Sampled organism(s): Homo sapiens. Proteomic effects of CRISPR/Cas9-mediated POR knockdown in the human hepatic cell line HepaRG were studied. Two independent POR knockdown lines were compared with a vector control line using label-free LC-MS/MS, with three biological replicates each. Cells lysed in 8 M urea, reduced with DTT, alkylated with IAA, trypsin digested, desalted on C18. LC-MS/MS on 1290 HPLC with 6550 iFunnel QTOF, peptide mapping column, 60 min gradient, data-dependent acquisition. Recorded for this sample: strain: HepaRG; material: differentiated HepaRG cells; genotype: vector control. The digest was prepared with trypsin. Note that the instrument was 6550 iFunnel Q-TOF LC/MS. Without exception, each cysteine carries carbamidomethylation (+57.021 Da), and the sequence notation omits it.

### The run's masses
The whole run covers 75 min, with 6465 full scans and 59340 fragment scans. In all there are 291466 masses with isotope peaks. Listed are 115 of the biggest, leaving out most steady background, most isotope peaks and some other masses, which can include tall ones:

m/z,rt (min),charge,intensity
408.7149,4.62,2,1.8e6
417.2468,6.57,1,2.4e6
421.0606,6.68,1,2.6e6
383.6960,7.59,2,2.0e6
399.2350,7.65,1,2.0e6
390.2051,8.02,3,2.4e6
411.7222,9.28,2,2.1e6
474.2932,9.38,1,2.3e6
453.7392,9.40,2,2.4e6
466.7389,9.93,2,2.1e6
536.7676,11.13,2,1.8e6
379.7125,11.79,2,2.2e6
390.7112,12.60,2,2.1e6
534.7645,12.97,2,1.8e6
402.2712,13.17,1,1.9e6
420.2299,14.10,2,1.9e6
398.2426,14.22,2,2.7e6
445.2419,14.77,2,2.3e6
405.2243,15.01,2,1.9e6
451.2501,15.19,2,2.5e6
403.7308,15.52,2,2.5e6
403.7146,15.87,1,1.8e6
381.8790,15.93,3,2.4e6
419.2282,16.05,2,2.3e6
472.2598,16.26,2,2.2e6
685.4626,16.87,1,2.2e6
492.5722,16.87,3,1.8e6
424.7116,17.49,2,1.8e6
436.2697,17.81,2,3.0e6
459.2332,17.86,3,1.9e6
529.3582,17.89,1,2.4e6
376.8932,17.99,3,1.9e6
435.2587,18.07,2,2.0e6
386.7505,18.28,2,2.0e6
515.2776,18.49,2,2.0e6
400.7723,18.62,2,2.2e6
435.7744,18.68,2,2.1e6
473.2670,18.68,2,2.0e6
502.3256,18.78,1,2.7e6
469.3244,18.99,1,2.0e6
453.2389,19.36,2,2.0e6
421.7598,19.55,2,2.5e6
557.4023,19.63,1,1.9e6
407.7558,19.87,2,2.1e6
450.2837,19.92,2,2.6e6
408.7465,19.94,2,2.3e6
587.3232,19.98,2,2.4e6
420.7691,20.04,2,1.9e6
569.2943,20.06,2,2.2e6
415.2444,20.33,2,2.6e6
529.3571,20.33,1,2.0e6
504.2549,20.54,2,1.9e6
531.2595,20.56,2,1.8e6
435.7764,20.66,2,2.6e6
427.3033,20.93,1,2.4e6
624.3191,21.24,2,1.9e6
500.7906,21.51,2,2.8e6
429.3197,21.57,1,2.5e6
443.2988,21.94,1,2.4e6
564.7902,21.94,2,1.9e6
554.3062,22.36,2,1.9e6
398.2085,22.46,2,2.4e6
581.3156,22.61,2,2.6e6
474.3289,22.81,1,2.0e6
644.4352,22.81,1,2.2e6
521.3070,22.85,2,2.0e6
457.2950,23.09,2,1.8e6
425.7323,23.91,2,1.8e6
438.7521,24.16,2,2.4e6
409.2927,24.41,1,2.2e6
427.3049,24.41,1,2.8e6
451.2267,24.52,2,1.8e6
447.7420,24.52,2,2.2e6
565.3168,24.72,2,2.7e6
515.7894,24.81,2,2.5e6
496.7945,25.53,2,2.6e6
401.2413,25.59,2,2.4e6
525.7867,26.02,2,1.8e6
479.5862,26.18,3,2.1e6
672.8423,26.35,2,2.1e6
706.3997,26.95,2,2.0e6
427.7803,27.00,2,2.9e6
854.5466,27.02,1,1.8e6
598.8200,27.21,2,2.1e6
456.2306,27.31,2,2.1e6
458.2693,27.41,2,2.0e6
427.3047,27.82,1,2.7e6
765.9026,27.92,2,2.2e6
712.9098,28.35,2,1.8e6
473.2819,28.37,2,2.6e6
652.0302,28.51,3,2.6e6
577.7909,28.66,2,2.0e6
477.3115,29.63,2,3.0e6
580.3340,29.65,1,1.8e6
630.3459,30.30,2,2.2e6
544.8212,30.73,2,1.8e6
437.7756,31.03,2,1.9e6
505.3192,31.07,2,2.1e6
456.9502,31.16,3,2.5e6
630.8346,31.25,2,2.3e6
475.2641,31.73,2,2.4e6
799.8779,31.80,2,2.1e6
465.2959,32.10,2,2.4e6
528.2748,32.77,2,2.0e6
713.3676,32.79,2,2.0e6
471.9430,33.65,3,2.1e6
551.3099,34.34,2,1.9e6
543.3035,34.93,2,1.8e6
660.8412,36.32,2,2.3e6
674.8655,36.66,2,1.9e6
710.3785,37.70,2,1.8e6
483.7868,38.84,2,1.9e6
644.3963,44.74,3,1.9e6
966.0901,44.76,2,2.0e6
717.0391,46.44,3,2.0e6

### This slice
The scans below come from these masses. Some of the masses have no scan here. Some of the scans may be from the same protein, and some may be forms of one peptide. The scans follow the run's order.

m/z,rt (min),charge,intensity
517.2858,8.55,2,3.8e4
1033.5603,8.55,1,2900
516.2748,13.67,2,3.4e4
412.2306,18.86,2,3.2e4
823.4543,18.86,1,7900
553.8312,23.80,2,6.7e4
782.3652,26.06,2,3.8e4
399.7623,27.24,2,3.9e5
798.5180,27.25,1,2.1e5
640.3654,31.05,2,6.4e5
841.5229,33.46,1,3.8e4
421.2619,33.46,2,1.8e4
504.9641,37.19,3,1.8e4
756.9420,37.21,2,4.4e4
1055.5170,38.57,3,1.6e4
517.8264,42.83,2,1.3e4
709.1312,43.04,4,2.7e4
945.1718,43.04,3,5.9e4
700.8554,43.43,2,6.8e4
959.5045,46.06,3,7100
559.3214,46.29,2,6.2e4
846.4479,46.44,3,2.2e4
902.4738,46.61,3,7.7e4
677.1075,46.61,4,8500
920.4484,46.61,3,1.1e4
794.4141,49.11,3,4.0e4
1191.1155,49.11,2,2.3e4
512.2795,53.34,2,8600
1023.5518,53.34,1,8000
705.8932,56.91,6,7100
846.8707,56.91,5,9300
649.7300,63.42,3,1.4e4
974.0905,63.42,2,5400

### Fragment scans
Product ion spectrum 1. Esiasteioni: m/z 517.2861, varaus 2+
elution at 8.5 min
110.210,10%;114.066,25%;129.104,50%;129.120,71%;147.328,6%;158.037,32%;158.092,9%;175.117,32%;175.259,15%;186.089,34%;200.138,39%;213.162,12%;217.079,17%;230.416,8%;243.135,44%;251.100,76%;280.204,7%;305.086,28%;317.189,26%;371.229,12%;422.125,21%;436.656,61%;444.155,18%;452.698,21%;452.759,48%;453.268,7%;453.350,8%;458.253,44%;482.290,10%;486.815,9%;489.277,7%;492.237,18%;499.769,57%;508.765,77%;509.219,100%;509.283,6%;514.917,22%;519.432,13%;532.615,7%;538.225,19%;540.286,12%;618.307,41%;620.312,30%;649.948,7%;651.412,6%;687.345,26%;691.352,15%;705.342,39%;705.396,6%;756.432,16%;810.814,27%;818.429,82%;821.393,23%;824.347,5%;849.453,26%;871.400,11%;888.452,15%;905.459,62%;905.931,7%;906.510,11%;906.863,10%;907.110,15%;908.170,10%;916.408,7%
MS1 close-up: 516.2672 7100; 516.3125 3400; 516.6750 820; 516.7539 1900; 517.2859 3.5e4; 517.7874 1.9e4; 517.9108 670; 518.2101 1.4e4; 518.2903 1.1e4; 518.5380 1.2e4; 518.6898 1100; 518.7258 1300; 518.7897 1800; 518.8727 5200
Match: KSLESINSR
Confidence: confident
Source protein: Large ribosomal subunit protein eL30 (RPL30, P62888)
Ion assignments: [(158.092, "y1-NH3"), (175.117, "y1"), (458.253, "b4"), (489.277, "y4"), (508.765, "p-NH3^2"), (687.345, "y6-H2O"), (705.342, "y6"), (818.429, "y7"), (888.452, "y8-NH3"), (905.459, "y8")]

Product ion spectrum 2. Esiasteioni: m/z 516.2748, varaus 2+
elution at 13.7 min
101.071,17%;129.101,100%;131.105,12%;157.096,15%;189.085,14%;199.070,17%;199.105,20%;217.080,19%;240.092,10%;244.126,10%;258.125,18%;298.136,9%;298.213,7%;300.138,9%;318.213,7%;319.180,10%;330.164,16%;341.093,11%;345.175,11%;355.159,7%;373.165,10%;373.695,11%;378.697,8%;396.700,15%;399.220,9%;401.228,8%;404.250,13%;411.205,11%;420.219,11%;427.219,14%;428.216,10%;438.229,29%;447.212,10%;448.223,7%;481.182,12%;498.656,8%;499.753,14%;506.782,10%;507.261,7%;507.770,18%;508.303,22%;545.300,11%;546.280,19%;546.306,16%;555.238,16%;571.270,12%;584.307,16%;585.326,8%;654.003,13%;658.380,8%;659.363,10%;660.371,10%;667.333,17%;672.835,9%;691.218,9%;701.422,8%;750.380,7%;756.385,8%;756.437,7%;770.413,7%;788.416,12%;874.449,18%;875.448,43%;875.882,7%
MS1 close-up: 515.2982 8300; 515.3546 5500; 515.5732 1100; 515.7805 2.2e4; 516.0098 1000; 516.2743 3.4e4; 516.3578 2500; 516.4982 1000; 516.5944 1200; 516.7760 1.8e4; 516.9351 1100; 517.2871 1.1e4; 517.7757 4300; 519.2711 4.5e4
Match: GVSEIVQN(+0.98)GK
Confidence: probable
Also possible: GVSEIVQ(+0.98)NGK (unlikely)
Source protein: Fatty acid-binding protein, liver (FABP1, P07148)
Ion assignments (first sequence): [(101.071, "imm. Q"), (129.101, "a2"), (157.096, "b2"), (244.126, "b3"), (330.164, "int. SEI"), (345.175, "a4"), (355.159, "b4-H2O"), (373.165, "b4"), (438.229, "y8^2"), (447.212, "y4"), (507.261, "p-H2O^2"), (546.280, "y5"), (585.326, "b6"), (659.363, "y6"), (770.413, "y7-H2O"), (788.416, "y7"), (875.448, "y8")]

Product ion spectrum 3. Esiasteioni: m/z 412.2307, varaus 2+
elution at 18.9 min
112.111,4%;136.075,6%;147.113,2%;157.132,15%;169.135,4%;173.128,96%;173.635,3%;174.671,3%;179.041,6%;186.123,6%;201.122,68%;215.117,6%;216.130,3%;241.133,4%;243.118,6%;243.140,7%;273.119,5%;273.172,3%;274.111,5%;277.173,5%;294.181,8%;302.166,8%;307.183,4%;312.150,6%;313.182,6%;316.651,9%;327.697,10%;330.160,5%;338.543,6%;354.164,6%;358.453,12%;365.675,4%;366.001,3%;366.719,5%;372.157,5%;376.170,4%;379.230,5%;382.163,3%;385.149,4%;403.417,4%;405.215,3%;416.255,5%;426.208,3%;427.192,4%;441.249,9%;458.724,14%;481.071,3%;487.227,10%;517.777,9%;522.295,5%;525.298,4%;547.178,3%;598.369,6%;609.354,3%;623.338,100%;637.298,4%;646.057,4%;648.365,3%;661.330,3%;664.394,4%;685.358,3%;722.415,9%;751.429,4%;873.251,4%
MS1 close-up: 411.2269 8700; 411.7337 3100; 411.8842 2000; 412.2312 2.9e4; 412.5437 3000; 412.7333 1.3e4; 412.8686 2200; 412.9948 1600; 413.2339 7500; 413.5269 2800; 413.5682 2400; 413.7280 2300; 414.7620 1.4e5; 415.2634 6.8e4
Match: TVTVEFK
Confidence: probable
Source protein: Protein transport protein Sec24C (SEC24C, P53992)
Ion assignments: [(147.113, "y1"), (173.128, "a2"), (201.122, "b2"), (294.181, "y2"), (302.166, "b3"), (405.215, "y3-H2O"), (522.295, "y4"), (623.338, "y5"), (722.415, "y6")]

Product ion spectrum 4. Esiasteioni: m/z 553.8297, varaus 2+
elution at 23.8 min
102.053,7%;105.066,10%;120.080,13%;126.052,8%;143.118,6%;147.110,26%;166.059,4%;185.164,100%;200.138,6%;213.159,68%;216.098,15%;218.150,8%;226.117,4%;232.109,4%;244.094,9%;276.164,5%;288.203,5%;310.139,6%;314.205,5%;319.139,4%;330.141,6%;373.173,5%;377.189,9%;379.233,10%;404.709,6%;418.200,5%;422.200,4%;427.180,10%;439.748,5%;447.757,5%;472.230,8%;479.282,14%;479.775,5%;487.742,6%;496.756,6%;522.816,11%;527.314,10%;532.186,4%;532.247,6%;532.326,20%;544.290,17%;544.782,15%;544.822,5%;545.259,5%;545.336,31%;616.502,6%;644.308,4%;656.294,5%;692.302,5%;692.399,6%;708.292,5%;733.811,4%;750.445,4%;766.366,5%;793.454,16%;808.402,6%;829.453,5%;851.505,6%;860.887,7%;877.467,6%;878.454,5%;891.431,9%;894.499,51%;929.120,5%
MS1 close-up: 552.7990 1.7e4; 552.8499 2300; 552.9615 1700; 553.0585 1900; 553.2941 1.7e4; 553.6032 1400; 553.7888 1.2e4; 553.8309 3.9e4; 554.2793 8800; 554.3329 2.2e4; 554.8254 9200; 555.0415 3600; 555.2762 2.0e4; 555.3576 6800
Match: LVTTFK(+43.01)NIK
Confidence: likely
Also possible: LVTTFKNIK(+43.01) (unlikely)
Source protein: Fatty acid-binding protein, liver (FABP1, P07148) (or a close relative)
Ion assignments (first sequence): [(120.080, "imm. F"), (147.110, "y1"), (185.164, "a2"), (213.159, "b2"), (314.205, "b3"), (447.757, "y7^2"), (544.822, "p-H2O^2"), (545.336, "y4"), (692.399, "y5"), (793.454, "y6"), (829.453, "b7-H2O"), (877.467, "y7-NH3"), (894.499, "y7")]

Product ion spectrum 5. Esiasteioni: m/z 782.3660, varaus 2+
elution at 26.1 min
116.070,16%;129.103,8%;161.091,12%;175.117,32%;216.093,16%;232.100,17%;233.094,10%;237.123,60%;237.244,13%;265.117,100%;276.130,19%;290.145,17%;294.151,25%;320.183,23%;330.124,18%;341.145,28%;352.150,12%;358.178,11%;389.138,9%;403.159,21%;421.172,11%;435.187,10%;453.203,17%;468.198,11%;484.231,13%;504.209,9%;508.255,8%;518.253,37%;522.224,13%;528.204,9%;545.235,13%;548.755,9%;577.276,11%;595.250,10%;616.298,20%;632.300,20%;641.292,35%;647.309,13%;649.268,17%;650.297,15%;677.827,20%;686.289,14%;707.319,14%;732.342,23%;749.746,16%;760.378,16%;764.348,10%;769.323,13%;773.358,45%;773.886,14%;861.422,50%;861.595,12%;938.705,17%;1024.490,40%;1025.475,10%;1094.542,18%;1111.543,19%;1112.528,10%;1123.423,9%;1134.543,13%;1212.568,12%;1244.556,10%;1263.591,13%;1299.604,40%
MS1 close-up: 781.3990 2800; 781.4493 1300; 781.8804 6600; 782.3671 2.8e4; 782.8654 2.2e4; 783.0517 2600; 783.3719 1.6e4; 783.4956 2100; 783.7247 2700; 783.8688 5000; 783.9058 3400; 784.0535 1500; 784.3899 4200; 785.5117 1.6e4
Match: TYSTSYTLEDLDR
Confidence: confident
Source protein: UDP-glucuronosyltransferase 1A9 (UGT1A9, O60656) (or a close relative)
Ion assignments: [(175.117, "y1"), (237.123, "a2"), (265.117, "b2"), (290.145, "y2"), (352.150, "b3"), (435.187, "b4-H2O"), (453.203, "b4"), (518.253, "y4"), (522.224, "b5-H2O"), (641.292, "y11-H2O^2"), (647.309, "y5"), (650.297, "y11^2"), (760.378, "y6"), (773.358, "p-H2O^2"), (861.422, "y7"), (1024.490, "y8"), (1111.543, "y9"), (1212.568, "y10"), (1299.604, "y11")]

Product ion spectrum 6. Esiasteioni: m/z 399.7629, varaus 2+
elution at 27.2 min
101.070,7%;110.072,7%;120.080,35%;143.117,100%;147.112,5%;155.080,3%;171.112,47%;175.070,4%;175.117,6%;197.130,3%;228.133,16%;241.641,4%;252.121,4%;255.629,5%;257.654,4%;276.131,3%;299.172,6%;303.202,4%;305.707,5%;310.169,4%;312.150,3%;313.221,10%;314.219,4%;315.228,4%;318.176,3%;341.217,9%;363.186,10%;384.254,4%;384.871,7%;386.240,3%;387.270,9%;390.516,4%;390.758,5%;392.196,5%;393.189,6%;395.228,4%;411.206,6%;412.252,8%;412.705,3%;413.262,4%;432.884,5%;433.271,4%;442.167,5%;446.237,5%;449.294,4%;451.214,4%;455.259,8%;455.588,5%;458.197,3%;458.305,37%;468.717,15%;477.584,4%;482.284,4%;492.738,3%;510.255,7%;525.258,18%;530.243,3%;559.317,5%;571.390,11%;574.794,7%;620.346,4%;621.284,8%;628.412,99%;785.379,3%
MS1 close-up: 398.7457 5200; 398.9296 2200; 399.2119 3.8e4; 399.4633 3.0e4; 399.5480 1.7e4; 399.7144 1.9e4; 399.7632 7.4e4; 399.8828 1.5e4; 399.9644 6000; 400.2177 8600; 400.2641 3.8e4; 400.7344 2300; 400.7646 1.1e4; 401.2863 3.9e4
Match: GIGLAIVR
Confidence: confident
Source protein: Carbonyl reductase [NADPH] 1 (CBR1, P16152)
Ion assignments: [(143.117, "a2"), (171.112, "b2"), (175.117, "y1"), (228.133, "b3"), (313.221, "a4"), (341.217, "b4"), (387.270, "y3"), (390.758, "p-H2O^2"), (412.252, "b5"), (458.305, "y4"), (571.390, "y5"), (628.412, "y6")]

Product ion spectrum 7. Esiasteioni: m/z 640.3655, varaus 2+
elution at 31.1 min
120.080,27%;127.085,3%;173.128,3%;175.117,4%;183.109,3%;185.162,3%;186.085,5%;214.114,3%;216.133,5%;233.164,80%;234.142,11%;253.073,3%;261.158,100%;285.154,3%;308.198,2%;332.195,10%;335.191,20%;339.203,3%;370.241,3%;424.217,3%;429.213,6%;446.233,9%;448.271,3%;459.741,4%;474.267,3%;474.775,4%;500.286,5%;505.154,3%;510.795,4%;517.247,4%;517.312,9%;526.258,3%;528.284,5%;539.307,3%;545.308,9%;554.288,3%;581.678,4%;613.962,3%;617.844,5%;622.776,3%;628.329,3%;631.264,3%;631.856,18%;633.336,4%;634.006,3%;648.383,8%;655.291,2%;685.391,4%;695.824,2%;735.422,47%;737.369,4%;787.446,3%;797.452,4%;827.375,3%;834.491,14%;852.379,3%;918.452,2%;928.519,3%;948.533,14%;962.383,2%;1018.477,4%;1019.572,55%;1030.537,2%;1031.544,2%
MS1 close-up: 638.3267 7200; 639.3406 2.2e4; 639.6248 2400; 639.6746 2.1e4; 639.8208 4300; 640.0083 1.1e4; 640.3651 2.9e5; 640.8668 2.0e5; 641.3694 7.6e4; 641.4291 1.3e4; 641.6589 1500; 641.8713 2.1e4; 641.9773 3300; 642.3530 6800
Match: FLANVSTVLTSK
Confidence: confident
Source protein: Hemoglobin subunit alpha (HBA, P01966, Bos taurus) (or a close relative), a common contaminant
Ion assignments: [(120.080, "imm. F"), (186.085, "int. AN"), (216.133, "y2-H2O"), (233.164, "a2"), (234.142, "y2"), (261.158, "b2"), (285.154, "int. ANV"), (332.195, "b3"), (335.191, "y3"), (429.213, "b4-NH3"), (446.233, "b4"), (448.271, "y4"), (474.775, "y9^2"), (517.312, "a5"), (528.284, "b5-NH3"), (545.308, "b5"), (631.856, "p-NH3^2"), (648.383, "y6"), (735.422, "y7"), (834.491, "y8"), (928.519, "b9-NH3"), (948.533, "y9"), (1019.572, "y10")]

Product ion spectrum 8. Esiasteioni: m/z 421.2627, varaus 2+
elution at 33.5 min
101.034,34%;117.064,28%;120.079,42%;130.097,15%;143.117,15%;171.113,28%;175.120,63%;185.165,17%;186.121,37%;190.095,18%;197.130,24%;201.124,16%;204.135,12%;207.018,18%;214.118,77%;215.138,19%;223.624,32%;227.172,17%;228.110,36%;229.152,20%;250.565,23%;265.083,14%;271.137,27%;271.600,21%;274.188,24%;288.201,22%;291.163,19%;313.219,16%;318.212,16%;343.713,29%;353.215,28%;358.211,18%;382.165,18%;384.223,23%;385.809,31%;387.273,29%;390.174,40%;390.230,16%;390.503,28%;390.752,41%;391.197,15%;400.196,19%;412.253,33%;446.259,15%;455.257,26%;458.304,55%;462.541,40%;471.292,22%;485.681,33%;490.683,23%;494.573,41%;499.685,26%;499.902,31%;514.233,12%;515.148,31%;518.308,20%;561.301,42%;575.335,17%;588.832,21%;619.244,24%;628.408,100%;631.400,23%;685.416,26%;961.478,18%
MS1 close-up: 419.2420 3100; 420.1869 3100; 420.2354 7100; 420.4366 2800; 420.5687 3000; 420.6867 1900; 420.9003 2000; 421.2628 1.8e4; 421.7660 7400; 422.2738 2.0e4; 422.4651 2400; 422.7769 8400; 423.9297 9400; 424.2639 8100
Relative to scan 6, the neutral mass is about 43.00 Da heavier. The peaks in common include that scan's y1, y3, y4 and y6. Moved by the same mass: that scan's b2 to 214.118, b3 to 271.137, b4 to 384.223, b5 to 455.257.
Match: (+43.01)-GIGLAIVR
Confidence: probable
Source protein: Carbonyl reductase [NADPH] 1 (CBR1, P16152)
Ion assignments: [(101.034, "b1"), (175.120, "y1"), (186.121, "a2"), (214.118, "b2"), (271.137, "b3"), (274.188, "y2"), (384.223, "b4"), (387.273, "y3"), (412.253, "p-H2O^2"), (455.257, "b5"), (458.304, "y4"), (628.408, "y6")]

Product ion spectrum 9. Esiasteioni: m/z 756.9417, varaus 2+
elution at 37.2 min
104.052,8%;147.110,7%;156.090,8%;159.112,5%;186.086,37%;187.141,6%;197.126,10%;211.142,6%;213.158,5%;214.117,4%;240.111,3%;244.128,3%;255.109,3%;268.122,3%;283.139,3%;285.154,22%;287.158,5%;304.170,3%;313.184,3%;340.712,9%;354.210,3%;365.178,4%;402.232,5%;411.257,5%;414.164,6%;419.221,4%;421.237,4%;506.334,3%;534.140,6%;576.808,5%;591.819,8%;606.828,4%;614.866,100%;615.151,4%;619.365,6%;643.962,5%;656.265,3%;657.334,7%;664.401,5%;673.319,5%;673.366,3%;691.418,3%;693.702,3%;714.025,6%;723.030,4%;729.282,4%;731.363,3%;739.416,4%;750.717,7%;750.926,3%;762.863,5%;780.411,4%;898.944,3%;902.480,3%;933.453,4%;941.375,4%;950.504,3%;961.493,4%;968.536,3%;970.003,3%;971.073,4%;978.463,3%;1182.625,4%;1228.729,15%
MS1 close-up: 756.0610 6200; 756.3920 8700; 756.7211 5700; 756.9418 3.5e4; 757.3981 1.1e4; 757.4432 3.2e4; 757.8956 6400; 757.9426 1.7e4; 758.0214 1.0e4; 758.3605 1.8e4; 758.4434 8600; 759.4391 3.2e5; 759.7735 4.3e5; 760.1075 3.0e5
Match: GQVPPLVTTNFLVK
Confidence: probable
Source protein: Protein transport protein Sec24C (SEC24C, P53992)
Ion assignments: [(147.110, "y1"), (186.086, "b2"), (197.126, "int. VP"), (211.142, "int. PL"), (213.158, "int. LV"), (285.154, "b3"), (365.178, "b4-NH3"), (411.257, "int. PLVT"), (506.334, "y4"), (614.866, "y11^2"), (664.401, "y12^2"), (691.418, "b7"), (1228.729, "y11")]

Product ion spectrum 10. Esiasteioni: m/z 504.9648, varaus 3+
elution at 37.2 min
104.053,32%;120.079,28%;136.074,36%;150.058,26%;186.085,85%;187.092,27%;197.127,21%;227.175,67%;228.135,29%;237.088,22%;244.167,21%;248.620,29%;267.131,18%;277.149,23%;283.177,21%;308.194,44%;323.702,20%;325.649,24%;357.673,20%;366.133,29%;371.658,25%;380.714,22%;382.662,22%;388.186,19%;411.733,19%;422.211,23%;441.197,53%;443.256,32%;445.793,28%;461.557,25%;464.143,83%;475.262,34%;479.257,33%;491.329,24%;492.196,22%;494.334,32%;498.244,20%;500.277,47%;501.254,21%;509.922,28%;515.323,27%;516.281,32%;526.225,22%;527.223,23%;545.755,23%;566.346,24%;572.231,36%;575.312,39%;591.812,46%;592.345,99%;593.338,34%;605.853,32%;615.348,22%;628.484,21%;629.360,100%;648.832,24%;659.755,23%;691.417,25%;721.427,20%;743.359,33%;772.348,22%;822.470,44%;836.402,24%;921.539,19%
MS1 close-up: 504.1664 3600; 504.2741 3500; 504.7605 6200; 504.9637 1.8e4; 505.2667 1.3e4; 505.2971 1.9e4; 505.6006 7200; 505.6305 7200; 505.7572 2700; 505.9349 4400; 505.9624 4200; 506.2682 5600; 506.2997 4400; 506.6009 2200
Match: GQVPPLVTTNFLVK
Confidence: probable
Source protein: Protein transport protein Sec24C (SEC24C, P53992)
Ion assignments: [(120.079, "imm. F"), (186.085, "b2"), (308.194, "int. PPL"), (411.733, "y7^2"), (479.257, "b5"), (566.346, "y10^2"), (575.312, "b6-NH3"), (592.345, "b6"), (605.853, "y11-H2O^2"), (691.417, "b7"), (721.427, "y6"), (822.470, "y7"), (921.539, "y8")]

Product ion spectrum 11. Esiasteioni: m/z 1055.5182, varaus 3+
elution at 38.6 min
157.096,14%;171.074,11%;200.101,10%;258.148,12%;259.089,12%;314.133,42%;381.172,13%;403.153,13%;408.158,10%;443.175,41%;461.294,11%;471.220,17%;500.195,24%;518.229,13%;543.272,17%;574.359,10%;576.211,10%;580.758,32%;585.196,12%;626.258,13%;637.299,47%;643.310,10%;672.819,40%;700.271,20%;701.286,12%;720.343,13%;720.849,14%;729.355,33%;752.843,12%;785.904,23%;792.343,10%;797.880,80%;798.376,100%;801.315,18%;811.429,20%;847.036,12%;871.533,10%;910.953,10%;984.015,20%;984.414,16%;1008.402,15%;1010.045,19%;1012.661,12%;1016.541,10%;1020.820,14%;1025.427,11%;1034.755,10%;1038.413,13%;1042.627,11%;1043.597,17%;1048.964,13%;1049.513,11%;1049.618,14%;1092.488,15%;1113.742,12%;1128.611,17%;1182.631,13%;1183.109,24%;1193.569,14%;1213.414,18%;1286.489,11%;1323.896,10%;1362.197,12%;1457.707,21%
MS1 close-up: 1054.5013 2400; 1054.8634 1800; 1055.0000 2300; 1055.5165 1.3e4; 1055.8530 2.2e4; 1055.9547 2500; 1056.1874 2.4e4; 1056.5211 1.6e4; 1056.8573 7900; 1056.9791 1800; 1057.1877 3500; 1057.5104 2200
Match: SPEEGAETPVYLALLPPDAEGPHGQFVSEK
Confidence: probable
Source protein: Carbonyl reductase [NADPH] 1 (CBR1, P16152)
Ion assignments: [(157.096, "a2"), (258.148, "y2-H2O"), (314.133, "b3"), (381.172, "int. PPDA"), (443.175, "b4"), (500.195, "b5"), (543.272, "y10^2"), (643.310, "y12^2"), (700.271, "b7"), (720.343, "y6-NH3"), (797.880, "y15^2"), (798.376, "y15^2 isotope"), (801.315, "b8"), (910.953, "y17^2"), (1049.513, "p-H2O^3"), (1182.631, "y22^2"), (1457.707, "b14")]

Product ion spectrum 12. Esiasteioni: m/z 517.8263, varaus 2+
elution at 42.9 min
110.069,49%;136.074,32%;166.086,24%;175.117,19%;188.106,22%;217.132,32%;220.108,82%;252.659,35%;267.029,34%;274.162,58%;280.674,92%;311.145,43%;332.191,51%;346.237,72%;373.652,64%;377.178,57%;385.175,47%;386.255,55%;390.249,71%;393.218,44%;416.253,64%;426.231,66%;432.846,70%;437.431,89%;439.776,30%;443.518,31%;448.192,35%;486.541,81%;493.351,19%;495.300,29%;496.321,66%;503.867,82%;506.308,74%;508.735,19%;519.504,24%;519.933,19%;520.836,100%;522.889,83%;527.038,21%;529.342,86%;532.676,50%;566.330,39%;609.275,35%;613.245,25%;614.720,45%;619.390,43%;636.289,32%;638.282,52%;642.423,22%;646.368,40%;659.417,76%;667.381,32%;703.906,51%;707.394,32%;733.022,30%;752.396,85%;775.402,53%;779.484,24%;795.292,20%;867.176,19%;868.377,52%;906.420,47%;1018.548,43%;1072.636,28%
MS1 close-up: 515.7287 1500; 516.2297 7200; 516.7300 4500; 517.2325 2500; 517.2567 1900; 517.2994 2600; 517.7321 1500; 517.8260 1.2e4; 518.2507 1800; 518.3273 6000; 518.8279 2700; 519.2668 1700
Match: (+43.01)-LVHIIGALR
Confidence: probable
Source protein: Transmembrane protein 43 (TMEM43, Q9BTV4)
Ion assignments: [(110.069, "imm. H"), (175.117, "y1"), (390.249, "y7^2"), (393.218, "b3"), (416.253, "y4"), (439.776, "y8^2"), (506.308, "b4"), (529.342, "y5"), (619.390, "b5"), (642.423, "y6"), (779.484, "y7")]

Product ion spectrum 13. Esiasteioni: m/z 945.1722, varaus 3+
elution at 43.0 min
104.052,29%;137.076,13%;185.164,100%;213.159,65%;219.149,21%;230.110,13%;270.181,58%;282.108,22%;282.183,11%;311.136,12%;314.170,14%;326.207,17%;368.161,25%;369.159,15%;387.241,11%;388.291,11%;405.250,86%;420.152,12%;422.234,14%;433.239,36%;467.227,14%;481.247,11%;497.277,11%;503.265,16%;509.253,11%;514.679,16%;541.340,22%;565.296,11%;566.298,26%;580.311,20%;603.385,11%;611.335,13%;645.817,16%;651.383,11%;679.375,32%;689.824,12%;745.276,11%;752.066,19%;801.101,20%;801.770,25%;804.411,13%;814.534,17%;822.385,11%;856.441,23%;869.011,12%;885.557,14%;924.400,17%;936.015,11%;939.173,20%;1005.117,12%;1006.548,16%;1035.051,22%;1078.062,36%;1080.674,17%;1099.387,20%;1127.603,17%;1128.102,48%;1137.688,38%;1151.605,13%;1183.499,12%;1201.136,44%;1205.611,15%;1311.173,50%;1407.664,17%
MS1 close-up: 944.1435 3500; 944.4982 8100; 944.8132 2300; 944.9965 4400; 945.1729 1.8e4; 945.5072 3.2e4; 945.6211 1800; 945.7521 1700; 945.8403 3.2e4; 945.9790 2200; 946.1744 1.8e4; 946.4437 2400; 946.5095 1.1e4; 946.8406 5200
Match: IVGYFVSGCDPSIMGIGPVPAISGALKK
Confidence: probable
Source protein: 3-ketoacyl-CoA thiolase, mitochondrial (ACAA2, P42765)
Ion assignments: [(104.052, "imm. M"), (185.164, "a2"), (213.159, "b2"), (270.181, "b3"), (282.183, "int. PAI"), (311.136, "int. YF"), (368.161, "int. GYF"), (388.291, "y3"), (405.250, "a4"), (433.239, "b4"), (467.227, "int. VGYF"), (580.311, "b5"), (603.385, "y6"), (651.383, "a6"), (679.375, "b6"), (939.173, "p-H2O^3"), (1078.062, "y22^2"), (1080.674, "y11"), (1127.603, "y23^2"), (1137.688, "y12"), (1201.136, "y24^2"), (1311.173, "y26^2")]

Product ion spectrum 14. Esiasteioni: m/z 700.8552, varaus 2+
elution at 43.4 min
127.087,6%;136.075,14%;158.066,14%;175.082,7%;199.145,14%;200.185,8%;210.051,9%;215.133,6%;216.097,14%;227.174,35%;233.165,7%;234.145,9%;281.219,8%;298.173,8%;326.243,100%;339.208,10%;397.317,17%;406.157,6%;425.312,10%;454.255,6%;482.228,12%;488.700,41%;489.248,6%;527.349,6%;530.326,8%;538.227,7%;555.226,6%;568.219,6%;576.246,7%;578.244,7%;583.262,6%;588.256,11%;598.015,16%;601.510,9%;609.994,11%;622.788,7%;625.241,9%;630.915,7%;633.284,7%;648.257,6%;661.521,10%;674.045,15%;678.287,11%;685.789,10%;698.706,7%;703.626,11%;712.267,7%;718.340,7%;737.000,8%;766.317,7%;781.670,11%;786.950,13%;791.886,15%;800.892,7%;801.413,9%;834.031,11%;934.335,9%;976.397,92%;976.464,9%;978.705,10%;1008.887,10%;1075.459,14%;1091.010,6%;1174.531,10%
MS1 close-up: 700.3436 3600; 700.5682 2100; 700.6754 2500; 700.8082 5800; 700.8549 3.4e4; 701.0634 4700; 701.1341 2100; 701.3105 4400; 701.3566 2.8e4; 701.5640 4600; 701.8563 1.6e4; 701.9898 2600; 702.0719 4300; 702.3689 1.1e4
Match: LLVVPMDGSHWF
Confidence: likely
Source protein: UDP-glucuronosyltransferase 1A9 (UGT1A9, O60656) (or a close relative), if the peptide is right
Ion assignments: [(227.174, "b2"), (326.243, "b3"), (397.317, "a4"), (425.312, "b4"), (488.700, "y8^2"), (538.227, "y9^2"), (576.246, "y4"), (625.241, "int. PMDGSH"), (633.284, "y5"), (976.397, "y8"), (1075.459, "y9"), (1174.531, "y10")]

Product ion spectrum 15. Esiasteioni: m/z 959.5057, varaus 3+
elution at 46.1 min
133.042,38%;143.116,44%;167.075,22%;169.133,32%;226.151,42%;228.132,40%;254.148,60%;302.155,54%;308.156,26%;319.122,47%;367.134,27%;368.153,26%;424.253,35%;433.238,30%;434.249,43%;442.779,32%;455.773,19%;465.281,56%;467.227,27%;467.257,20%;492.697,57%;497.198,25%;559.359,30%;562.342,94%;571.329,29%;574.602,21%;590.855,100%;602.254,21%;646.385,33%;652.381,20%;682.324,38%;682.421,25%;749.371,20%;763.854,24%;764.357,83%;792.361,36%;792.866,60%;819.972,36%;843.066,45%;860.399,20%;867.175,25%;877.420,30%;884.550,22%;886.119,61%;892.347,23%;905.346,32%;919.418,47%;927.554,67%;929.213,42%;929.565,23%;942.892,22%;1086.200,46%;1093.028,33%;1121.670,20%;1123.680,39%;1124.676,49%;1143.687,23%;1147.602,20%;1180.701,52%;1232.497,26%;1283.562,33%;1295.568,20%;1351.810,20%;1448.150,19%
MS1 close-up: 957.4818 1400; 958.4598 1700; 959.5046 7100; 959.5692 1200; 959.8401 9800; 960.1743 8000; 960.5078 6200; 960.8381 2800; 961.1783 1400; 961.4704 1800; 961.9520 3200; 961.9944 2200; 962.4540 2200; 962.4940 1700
Match: IVGYFVSGCDPSIMGIGPVPAISGALKK(+43.01)
Confidence: unlikely
Source protein: 3-ketoacyl-CoA thiolase, mitochondrial (ACAA2, P42765), if the peptide is right
Ion assignments: [(133.042, "imm. C(cam)"), (433.238, "b4"), (455.773, "y9-NH3^2"), (559.359, "y5"), (562.342, "y11^2"), (590.855, "y12^2"), (646.385, "y6"), (927.554, "y9"), (1123.680, "y11"), (1124.676, "y11 isotope"), (1180.701, "y12")]

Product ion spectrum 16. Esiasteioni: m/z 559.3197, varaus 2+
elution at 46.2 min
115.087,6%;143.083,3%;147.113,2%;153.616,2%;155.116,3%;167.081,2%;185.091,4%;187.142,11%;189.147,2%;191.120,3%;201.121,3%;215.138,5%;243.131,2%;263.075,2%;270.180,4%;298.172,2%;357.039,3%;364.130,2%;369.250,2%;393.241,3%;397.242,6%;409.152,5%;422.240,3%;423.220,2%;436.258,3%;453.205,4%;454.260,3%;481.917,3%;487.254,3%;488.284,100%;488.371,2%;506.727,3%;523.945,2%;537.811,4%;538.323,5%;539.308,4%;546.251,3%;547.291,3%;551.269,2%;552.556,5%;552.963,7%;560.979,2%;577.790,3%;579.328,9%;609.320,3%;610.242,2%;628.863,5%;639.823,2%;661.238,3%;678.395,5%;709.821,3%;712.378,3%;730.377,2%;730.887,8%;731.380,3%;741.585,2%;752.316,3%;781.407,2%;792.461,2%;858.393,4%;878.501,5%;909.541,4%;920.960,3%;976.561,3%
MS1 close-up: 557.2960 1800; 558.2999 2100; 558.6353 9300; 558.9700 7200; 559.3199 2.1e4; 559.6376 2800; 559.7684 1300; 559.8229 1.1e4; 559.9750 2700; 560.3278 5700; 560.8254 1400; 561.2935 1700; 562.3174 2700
Match: none found

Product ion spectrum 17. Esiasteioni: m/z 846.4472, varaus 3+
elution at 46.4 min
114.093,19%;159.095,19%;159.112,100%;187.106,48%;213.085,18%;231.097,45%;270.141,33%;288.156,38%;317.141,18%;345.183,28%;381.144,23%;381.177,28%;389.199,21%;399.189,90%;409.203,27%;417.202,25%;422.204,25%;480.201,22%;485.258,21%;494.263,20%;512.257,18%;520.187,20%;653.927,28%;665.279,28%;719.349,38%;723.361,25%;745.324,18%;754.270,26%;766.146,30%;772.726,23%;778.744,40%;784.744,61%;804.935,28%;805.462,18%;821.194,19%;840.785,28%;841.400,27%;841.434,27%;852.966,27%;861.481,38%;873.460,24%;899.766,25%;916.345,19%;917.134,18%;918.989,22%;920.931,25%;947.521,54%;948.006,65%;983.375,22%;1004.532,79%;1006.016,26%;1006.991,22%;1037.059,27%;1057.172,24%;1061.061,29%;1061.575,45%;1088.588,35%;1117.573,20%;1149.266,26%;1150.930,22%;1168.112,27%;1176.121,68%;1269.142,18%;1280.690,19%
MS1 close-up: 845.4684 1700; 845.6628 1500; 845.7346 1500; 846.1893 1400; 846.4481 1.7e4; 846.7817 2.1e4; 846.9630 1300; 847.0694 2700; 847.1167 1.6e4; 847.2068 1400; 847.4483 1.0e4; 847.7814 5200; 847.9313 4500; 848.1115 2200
Match: SVTELNGDIITNTMTLGDIVFKR
Confidence: probable
Source protein: Fatty acid-binding protein, liver (FABP1, P07148) (or a close relative)
Ion assignments: [(159.112, "a2"), (187.106, "b2"), (270.141, "b3-H2O"), (288.156, "b3"), (389.199, "a4"), (399.189, "b4-H2O"), (417.202, "b4"), (804.935, "y14^2"), (840.785, "p-NH3^3"), (852.966, "y15-NH3^2"), (861.481, "y15^2"), (918.989, "y16^2"), (947.521, "y17^2"), (1004.532, "y18^2"), (1061.061, "y19^2"), (1176.121, "y21^2"), (1280.690, "y11")]

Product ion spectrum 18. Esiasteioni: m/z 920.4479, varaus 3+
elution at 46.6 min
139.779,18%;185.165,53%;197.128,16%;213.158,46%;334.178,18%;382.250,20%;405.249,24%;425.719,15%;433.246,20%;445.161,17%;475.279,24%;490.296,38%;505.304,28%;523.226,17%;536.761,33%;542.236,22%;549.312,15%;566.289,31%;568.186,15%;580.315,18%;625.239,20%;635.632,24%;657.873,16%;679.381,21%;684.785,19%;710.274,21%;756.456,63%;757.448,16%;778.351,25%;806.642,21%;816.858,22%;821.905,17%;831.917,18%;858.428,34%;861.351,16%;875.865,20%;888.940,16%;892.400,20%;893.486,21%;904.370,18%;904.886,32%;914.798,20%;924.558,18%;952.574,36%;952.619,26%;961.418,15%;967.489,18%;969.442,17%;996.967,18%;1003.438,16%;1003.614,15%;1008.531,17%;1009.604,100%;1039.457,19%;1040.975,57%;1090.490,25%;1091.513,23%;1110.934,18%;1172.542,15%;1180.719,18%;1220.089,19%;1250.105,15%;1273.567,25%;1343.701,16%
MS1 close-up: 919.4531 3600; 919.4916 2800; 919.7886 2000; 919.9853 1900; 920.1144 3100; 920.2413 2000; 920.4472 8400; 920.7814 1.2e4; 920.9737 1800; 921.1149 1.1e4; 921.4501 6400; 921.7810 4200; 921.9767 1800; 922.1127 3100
Match: IVGYFVSGCDPSIM(+15.99)GIGPVPAISGALK plus a calcium ion in place of two protons (+37.947 Da), site not determined
Confidence: possible
Source protein: 3-ketoacyl-CoA thiolase, mitochondrial (ACAA2, P42765), if the peptide is right
Ion assignments: [(185.165, "a2"), (213.158, "b2"), (405.249, "a4"), (433.246, "b4"), (475.279, "y5"), (505.304, "y11^2"), (580.315, "b5"), (679.381, "b6"), (756.456, "y8"), (888.940, "y18^2"), (952.574, "y10"), (1009.604, "y11"), (1040.975, "y21^2")]

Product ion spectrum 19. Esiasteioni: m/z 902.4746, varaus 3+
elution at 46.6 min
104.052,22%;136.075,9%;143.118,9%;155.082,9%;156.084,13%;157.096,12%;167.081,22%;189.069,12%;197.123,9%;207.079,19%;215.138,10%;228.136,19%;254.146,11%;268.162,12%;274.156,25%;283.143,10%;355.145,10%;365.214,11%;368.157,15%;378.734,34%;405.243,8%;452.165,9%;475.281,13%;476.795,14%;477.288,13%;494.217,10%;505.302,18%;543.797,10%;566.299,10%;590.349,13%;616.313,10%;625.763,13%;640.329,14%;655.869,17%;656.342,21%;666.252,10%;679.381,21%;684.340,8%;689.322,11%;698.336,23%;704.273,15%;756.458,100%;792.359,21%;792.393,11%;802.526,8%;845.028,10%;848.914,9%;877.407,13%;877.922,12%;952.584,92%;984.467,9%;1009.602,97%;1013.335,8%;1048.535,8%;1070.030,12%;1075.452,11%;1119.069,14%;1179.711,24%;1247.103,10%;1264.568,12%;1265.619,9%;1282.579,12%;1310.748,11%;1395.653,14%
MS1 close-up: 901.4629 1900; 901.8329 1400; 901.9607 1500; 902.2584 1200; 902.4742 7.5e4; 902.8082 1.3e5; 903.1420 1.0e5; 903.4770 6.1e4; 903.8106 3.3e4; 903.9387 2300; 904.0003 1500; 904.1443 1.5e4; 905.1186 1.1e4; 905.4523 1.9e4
Against scan 13, this peptide measures about 128.09 Da lighter. Recurring here: scan 13's b6. Shifted by that mass: that scan's y6 to 475.281 (y5 here), y11 to 952.584 (y10 here), y12 to 1009.602 (y11 here).
Match: IVGYFVSGCDPSIMGIGPVPAISGALK
Confidence: probable
Source protein: 3-ketoacyl-CoA thiolase, mitochondrial (ACAA2, P42765)
Ion assignments: [(104.052, "imm. M"), (136.075, "imm. Y"), (155.082, "int. GP"), (157.096, "int. VG"), (189.069, "int. MG"), (228.136, "int. GIG"), (365.214, "int. PVPA"), (368.157, "int. GYF"), (378.734, "y8^2"), (475.281, "y5"), (476.795, "y10^2"), (505.302, "y11^2"), (590.349, "y13^2"), (655.869, "y14^2"), (679.381, "b6"), (756.458, "y8"), (952.584, "y10"), (1009.602, "y11"), (1179.711, "y13"), (1264.568, "b12-H2O"), (1282.579, "b12"), (1310.748, "y14"), (1395.653, "b13")]

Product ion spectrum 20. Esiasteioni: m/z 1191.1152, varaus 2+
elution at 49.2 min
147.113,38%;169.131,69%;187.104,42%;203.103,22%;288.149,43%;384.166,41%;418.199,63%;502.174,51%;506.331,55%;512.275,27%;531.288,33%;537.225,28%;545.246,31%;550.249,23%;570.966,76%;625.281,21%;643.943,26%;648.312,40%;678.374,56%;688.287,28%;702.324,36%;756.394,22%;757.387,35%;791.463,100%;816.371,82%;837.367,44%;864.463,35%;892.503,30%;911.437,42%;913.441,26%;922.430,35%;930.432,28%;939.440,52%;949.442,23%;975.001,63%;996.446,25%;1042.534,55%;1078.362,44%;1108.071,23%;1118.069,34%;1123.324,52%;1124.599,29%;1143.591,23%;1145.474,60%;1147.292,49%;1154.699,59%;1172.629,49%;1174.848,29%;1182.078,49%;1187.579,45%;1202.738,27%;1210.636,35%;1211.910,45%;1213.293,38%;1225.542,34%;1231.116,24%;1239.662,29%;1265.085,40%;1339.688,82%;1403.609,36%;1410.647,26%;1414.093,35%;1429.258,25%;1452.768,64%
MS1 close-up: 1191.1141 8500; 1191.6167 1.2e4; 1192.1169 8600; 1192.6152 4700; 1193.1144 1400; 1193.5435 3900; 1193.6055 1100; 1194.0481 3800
Match: SVTELNGDIITNTMTLGDIVFK
Confidence: confident
Source protein: Fatty acid-binding protein, liver (FABP1, P07148) (or a close relative)
Ion assignments: [(147.113, "y1"), (187.104, "b2"), (506.331, "y4"), (512.275, "b5-H2O"), (678.374, "y6"), (791.463, "y7"), (816.371, "b8"), (892.503, "y8"), (911.437, "b9-H2O"), (1042.534, "b10"), (1124.599, "y10"), (1143.591, "b11"), (1339.688, "y12"), (1452.768, "y13")]

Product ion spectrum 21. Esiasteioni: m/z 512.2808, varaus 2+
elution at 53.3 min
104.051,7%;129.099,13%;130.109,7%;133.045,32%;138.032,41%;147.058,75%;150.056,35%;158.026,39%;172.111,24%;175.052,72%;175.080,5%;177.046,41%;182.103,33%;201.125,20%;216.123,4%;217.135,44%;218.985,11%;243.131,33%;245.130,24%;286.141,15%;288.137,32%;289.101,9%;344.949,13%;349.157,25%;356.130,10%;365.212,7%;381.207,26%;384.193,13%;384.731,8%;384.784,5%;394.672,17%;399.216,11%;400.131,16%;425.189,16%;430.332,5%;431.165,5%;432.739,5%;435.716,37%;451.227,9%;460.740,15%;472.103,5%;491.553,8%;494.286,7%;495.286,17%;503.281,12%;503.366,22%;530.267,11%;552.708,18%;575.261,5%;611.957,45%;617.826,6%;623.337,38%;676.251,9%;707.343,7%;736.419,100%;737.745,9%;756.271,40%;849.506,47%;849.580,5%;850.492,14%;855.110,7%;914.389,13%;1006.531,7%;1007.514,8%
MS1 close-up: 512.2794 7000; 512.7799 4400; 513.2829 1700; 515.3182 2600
Match: (+43.01)-MILELFSK
Confidence: probable
Source protein: Glutathione S-transferase omega-1 (GSTO1, P78417)
Ion assignments: [(104.051, "imm. M"), (147.058, "a1"), (175.052, "b1"), (288.137, "b2"), (381.207, "y3"), (503.281, "p-H2O^2"), (530.267, "b4"), (623.337, "y5"), (736.419, "y6"), (849.506, "y7")]

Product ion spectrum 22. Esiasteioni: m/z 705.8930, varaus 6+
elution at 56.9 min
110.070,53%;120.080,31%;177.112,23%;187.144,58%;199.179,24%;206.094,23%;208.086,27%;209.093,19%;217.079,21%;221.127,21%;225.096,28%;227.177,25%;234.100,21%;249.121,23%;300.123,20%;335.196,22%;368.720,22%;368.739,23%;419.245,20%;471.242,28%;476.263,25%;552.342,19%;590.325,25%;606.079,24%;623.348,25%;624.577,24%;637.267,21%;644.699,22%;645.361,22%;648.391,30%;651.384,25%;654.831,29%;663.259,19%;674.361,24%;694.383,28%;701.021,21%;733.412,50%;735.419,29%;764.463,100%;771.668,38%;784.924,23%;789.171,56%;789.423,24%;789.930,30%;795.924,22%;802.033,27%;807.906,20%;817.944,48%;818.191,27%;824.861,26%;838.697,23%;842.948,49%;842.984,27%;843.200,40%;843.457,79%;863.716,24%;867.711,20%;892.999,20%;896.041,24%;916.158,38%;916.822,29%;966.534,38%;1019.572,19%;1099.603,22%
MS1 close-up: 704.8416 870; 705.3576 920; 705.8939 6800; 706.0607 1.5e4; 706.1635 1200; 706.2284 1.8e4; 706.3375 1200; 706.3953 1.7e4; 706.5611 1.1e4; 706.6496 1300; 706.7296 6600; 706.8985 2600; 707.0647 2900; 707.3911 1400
Against scan 7, this peptide measures about 2950.60 Da heavier. Recurring here: that scan's y3, y6, y7 and y10.
Match: LLSHSLLVTLASHLPSDFTPAVHASLDKFLANVSTVLTSK
Confidence: probable
Source protein: Hemoglobin subunit alpha (HBA, P01966, Bos taurus) (or a close relative), a common contaminant
Ion assignments: [(110.070, "imm. H"), (120.080, "imm. F"), (199.179, "a2"), (227.177, "b2"), (335.196, "y3"), (476.263, "int. PAVHA"), (644.699, "b18^3"), (648.391, "y6"), (651.384, "b6"), (733.412, "y21^3"), (735.419, "y7"), (764.463, "b7"), (892.999, "b17^2"), (966.534, "b18^2"), (1019.572, "y10"), (1099.603, "y21^2")]

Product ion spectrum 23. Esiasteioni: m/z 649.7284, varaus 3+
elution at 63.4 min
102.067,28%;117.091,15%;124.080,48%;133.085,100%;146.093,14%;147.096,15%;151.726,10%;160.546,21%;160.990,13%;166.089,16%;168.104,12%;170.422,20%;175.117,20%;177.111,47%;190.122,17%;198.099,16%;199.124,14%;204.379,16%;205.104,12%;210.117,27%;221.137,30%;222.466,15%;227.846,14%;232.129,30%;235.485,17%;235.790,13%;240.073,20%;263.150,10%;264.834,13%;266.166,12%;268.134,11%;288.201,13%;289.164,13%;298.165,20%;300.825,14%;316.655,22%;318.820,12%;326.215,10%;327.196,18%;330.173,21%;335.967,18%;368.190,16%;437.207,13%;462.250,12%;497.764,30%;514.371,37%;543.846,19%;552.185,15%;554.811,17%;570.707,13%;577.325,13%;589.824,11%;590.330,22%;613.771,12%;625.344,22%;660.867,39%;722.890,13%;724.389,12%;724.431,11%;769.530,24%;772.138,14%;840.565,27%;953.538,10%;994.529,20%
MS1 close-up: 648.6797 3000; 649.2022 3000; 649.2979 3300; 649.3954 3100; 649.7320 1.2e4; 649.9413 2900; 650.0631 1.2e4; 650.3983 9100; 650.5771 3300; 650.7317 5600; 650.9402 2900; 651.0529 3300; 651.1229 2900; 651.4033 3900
Match: AGPAALSAAAAAALAAALLLLR
Confidence: probable
Source protein: Isoform 3 of Protein HTATIP2 (HTATIP2, Q9BUP3-3)
Ion assignments: [(175.117, "y1"), (288.201, "y2"), (368.190, "b5"), (514.371, "y4"), (769.530, "y7"), (840.565, "y8"), (994.529, "b13")]

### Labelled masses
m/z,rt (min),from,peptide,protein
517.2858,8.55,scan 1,KSLESINSR,RPL30
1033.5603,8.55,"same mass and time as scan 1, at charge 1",KSLESINSR,RPL30
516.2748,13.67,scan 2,GVSEIVQN(+0.98)GK (site uncertain),FABP1
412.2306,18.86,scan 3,TVTVEFK,SEC24C
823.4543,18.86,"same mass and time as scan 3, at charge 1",TVTVEFK,SEC24C
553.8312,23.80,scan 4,LVTTFK(+43.01)NIK (site uncertain),FABP1 (or a close relative)
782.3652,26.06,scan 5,TYSTSYTLEDLDR,UGT1A9 (or a close relative)
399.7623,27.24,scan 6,GIGLAIVR,CBR1
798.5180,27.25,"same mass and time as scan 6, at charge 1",GIGLAIVR,CBR1
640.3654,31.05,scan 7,FLANVSTVLTSK,"HBA of Bos taurus (or a close relative), a contaminant"
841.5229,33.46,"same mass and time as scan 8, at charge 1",(+43.01)-GIGLAIVR,CBR1
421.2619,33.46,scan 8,(+43.01)-GIGLAIVR,CBR1
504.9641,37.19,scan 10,GQVPPLVTTNFLVK,SEC24C
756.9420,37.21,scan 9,GQVPPLVTTNFLVK,SEC24C
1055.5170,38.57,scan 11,SPEEGAETPVYLALLPPDAEGPHGQFVSEK,CBR1
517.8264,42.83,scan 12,(+43.01)-LVHIIGALR,TMEM43
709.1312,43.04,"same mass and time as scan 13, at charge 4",IVGYFVSGCDPSIMGIGPVPAISGALKK,ACAA2
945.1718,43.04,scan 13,IVGYFVSGCDPSIMGIGPVPAISGALKK,ACAA2
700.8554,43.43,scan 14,LLVVPMDGSHWF (uncertain),"UGT1A9 (or a close relative), if the peptide is right"
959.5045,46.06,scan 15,IVGYFVSGCDPSIMGIGPVPAISGALKK(+43.01) (only a guess),"ACAA2, if the peptide is right"
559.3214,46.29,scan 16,unknown,-
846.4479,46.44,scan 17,SVTELNGDIITNTMTLGDIVFKR,FABP1 (or a close relative)
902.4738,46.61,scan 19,IVGYFVSGCDPSIMGIGPVPAISGALK,ACAA2
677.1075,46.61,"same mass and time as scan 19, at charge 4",IVGYFVSGCDPSIMGIGPVPAISGALK,ACAA2
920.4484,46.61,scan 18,IVGYFVSGCDPSIM(+15.99)GIGPVPAISGALK with a calcium ion in place of two protons (+37.947 Da) (unlocalised) (only a guess),"ACAA2, if the peptide is right"
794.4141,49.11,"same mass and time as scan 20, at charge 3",SVTELNGDIITNTMTLGDIVFK,FABP1 (or a close relative)
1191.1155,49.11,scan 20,SVTELNGDIITNTMTLGDIVFK,FABP1 (or a close relative)
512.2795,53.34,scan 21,(+43.01)-MILELFSK,GSTO1
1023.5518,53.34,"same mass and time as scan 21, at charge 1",(+43.01)-MILELFSK,GSTO1
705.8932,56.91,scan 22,LLSHSLLVTLASHLPSDFTPAVHASLDKFLANVSTVLTSK,"HBA of Bos taurus (or a close relative), a contaminant"
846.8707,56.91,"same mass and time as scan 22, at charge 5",LLSHSLLVTLASHLPSDFTPAVHASLDKFLANVSTVLTSK,"HBA of Bos taurus (or a close relative), a contaminant"
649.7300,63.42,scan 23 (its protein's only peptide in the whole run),AGPAALSAAAAAALAAALLLLR,HTATIP2 (rests on one peptide)
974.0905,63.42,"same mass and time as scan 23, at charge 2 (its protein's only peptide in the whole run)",AGPAALSAAAAAALAAALLLLR,HTATIP2 (rests on one peptide)

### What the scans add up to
- Scans 2, 4, 17 and 20: 4 peptides of Fatty acid-binding protein, liver (FABP1, P07148). These scans cover residues 37-46 and 91-122 of its 127 residues. 3 of the peptides could also come from a close relative.
- Scans 3, 9 and 10: 2 peptides of Protein transport protein Sec24C (SEC24C, P53992). These scans cover residues 351-364 and 788-794 of its 1094 residues.
- Scans 6, 8 and 11: 2 peptides of Carbonyl reductase [NADPH] 1 (CBR1, P16152). These scans cover residues 16-23 and 243-272 of its 277 residues.
- Scans 7 and 22: 2 peptides of Hemoglobin subunit alpha (HBA, P01966, Bos taurus), a common contaminant. These scans cover residues 101-140 of its 142 residues.
- Scans 13 and 19: 2 peptides of 3-ketoacyl-CoA thiolase, mitochondrial (ACAA2, P42765). These scans cover residues 279-306 of its 397 residues. Scans 15 and 18 may belong here too.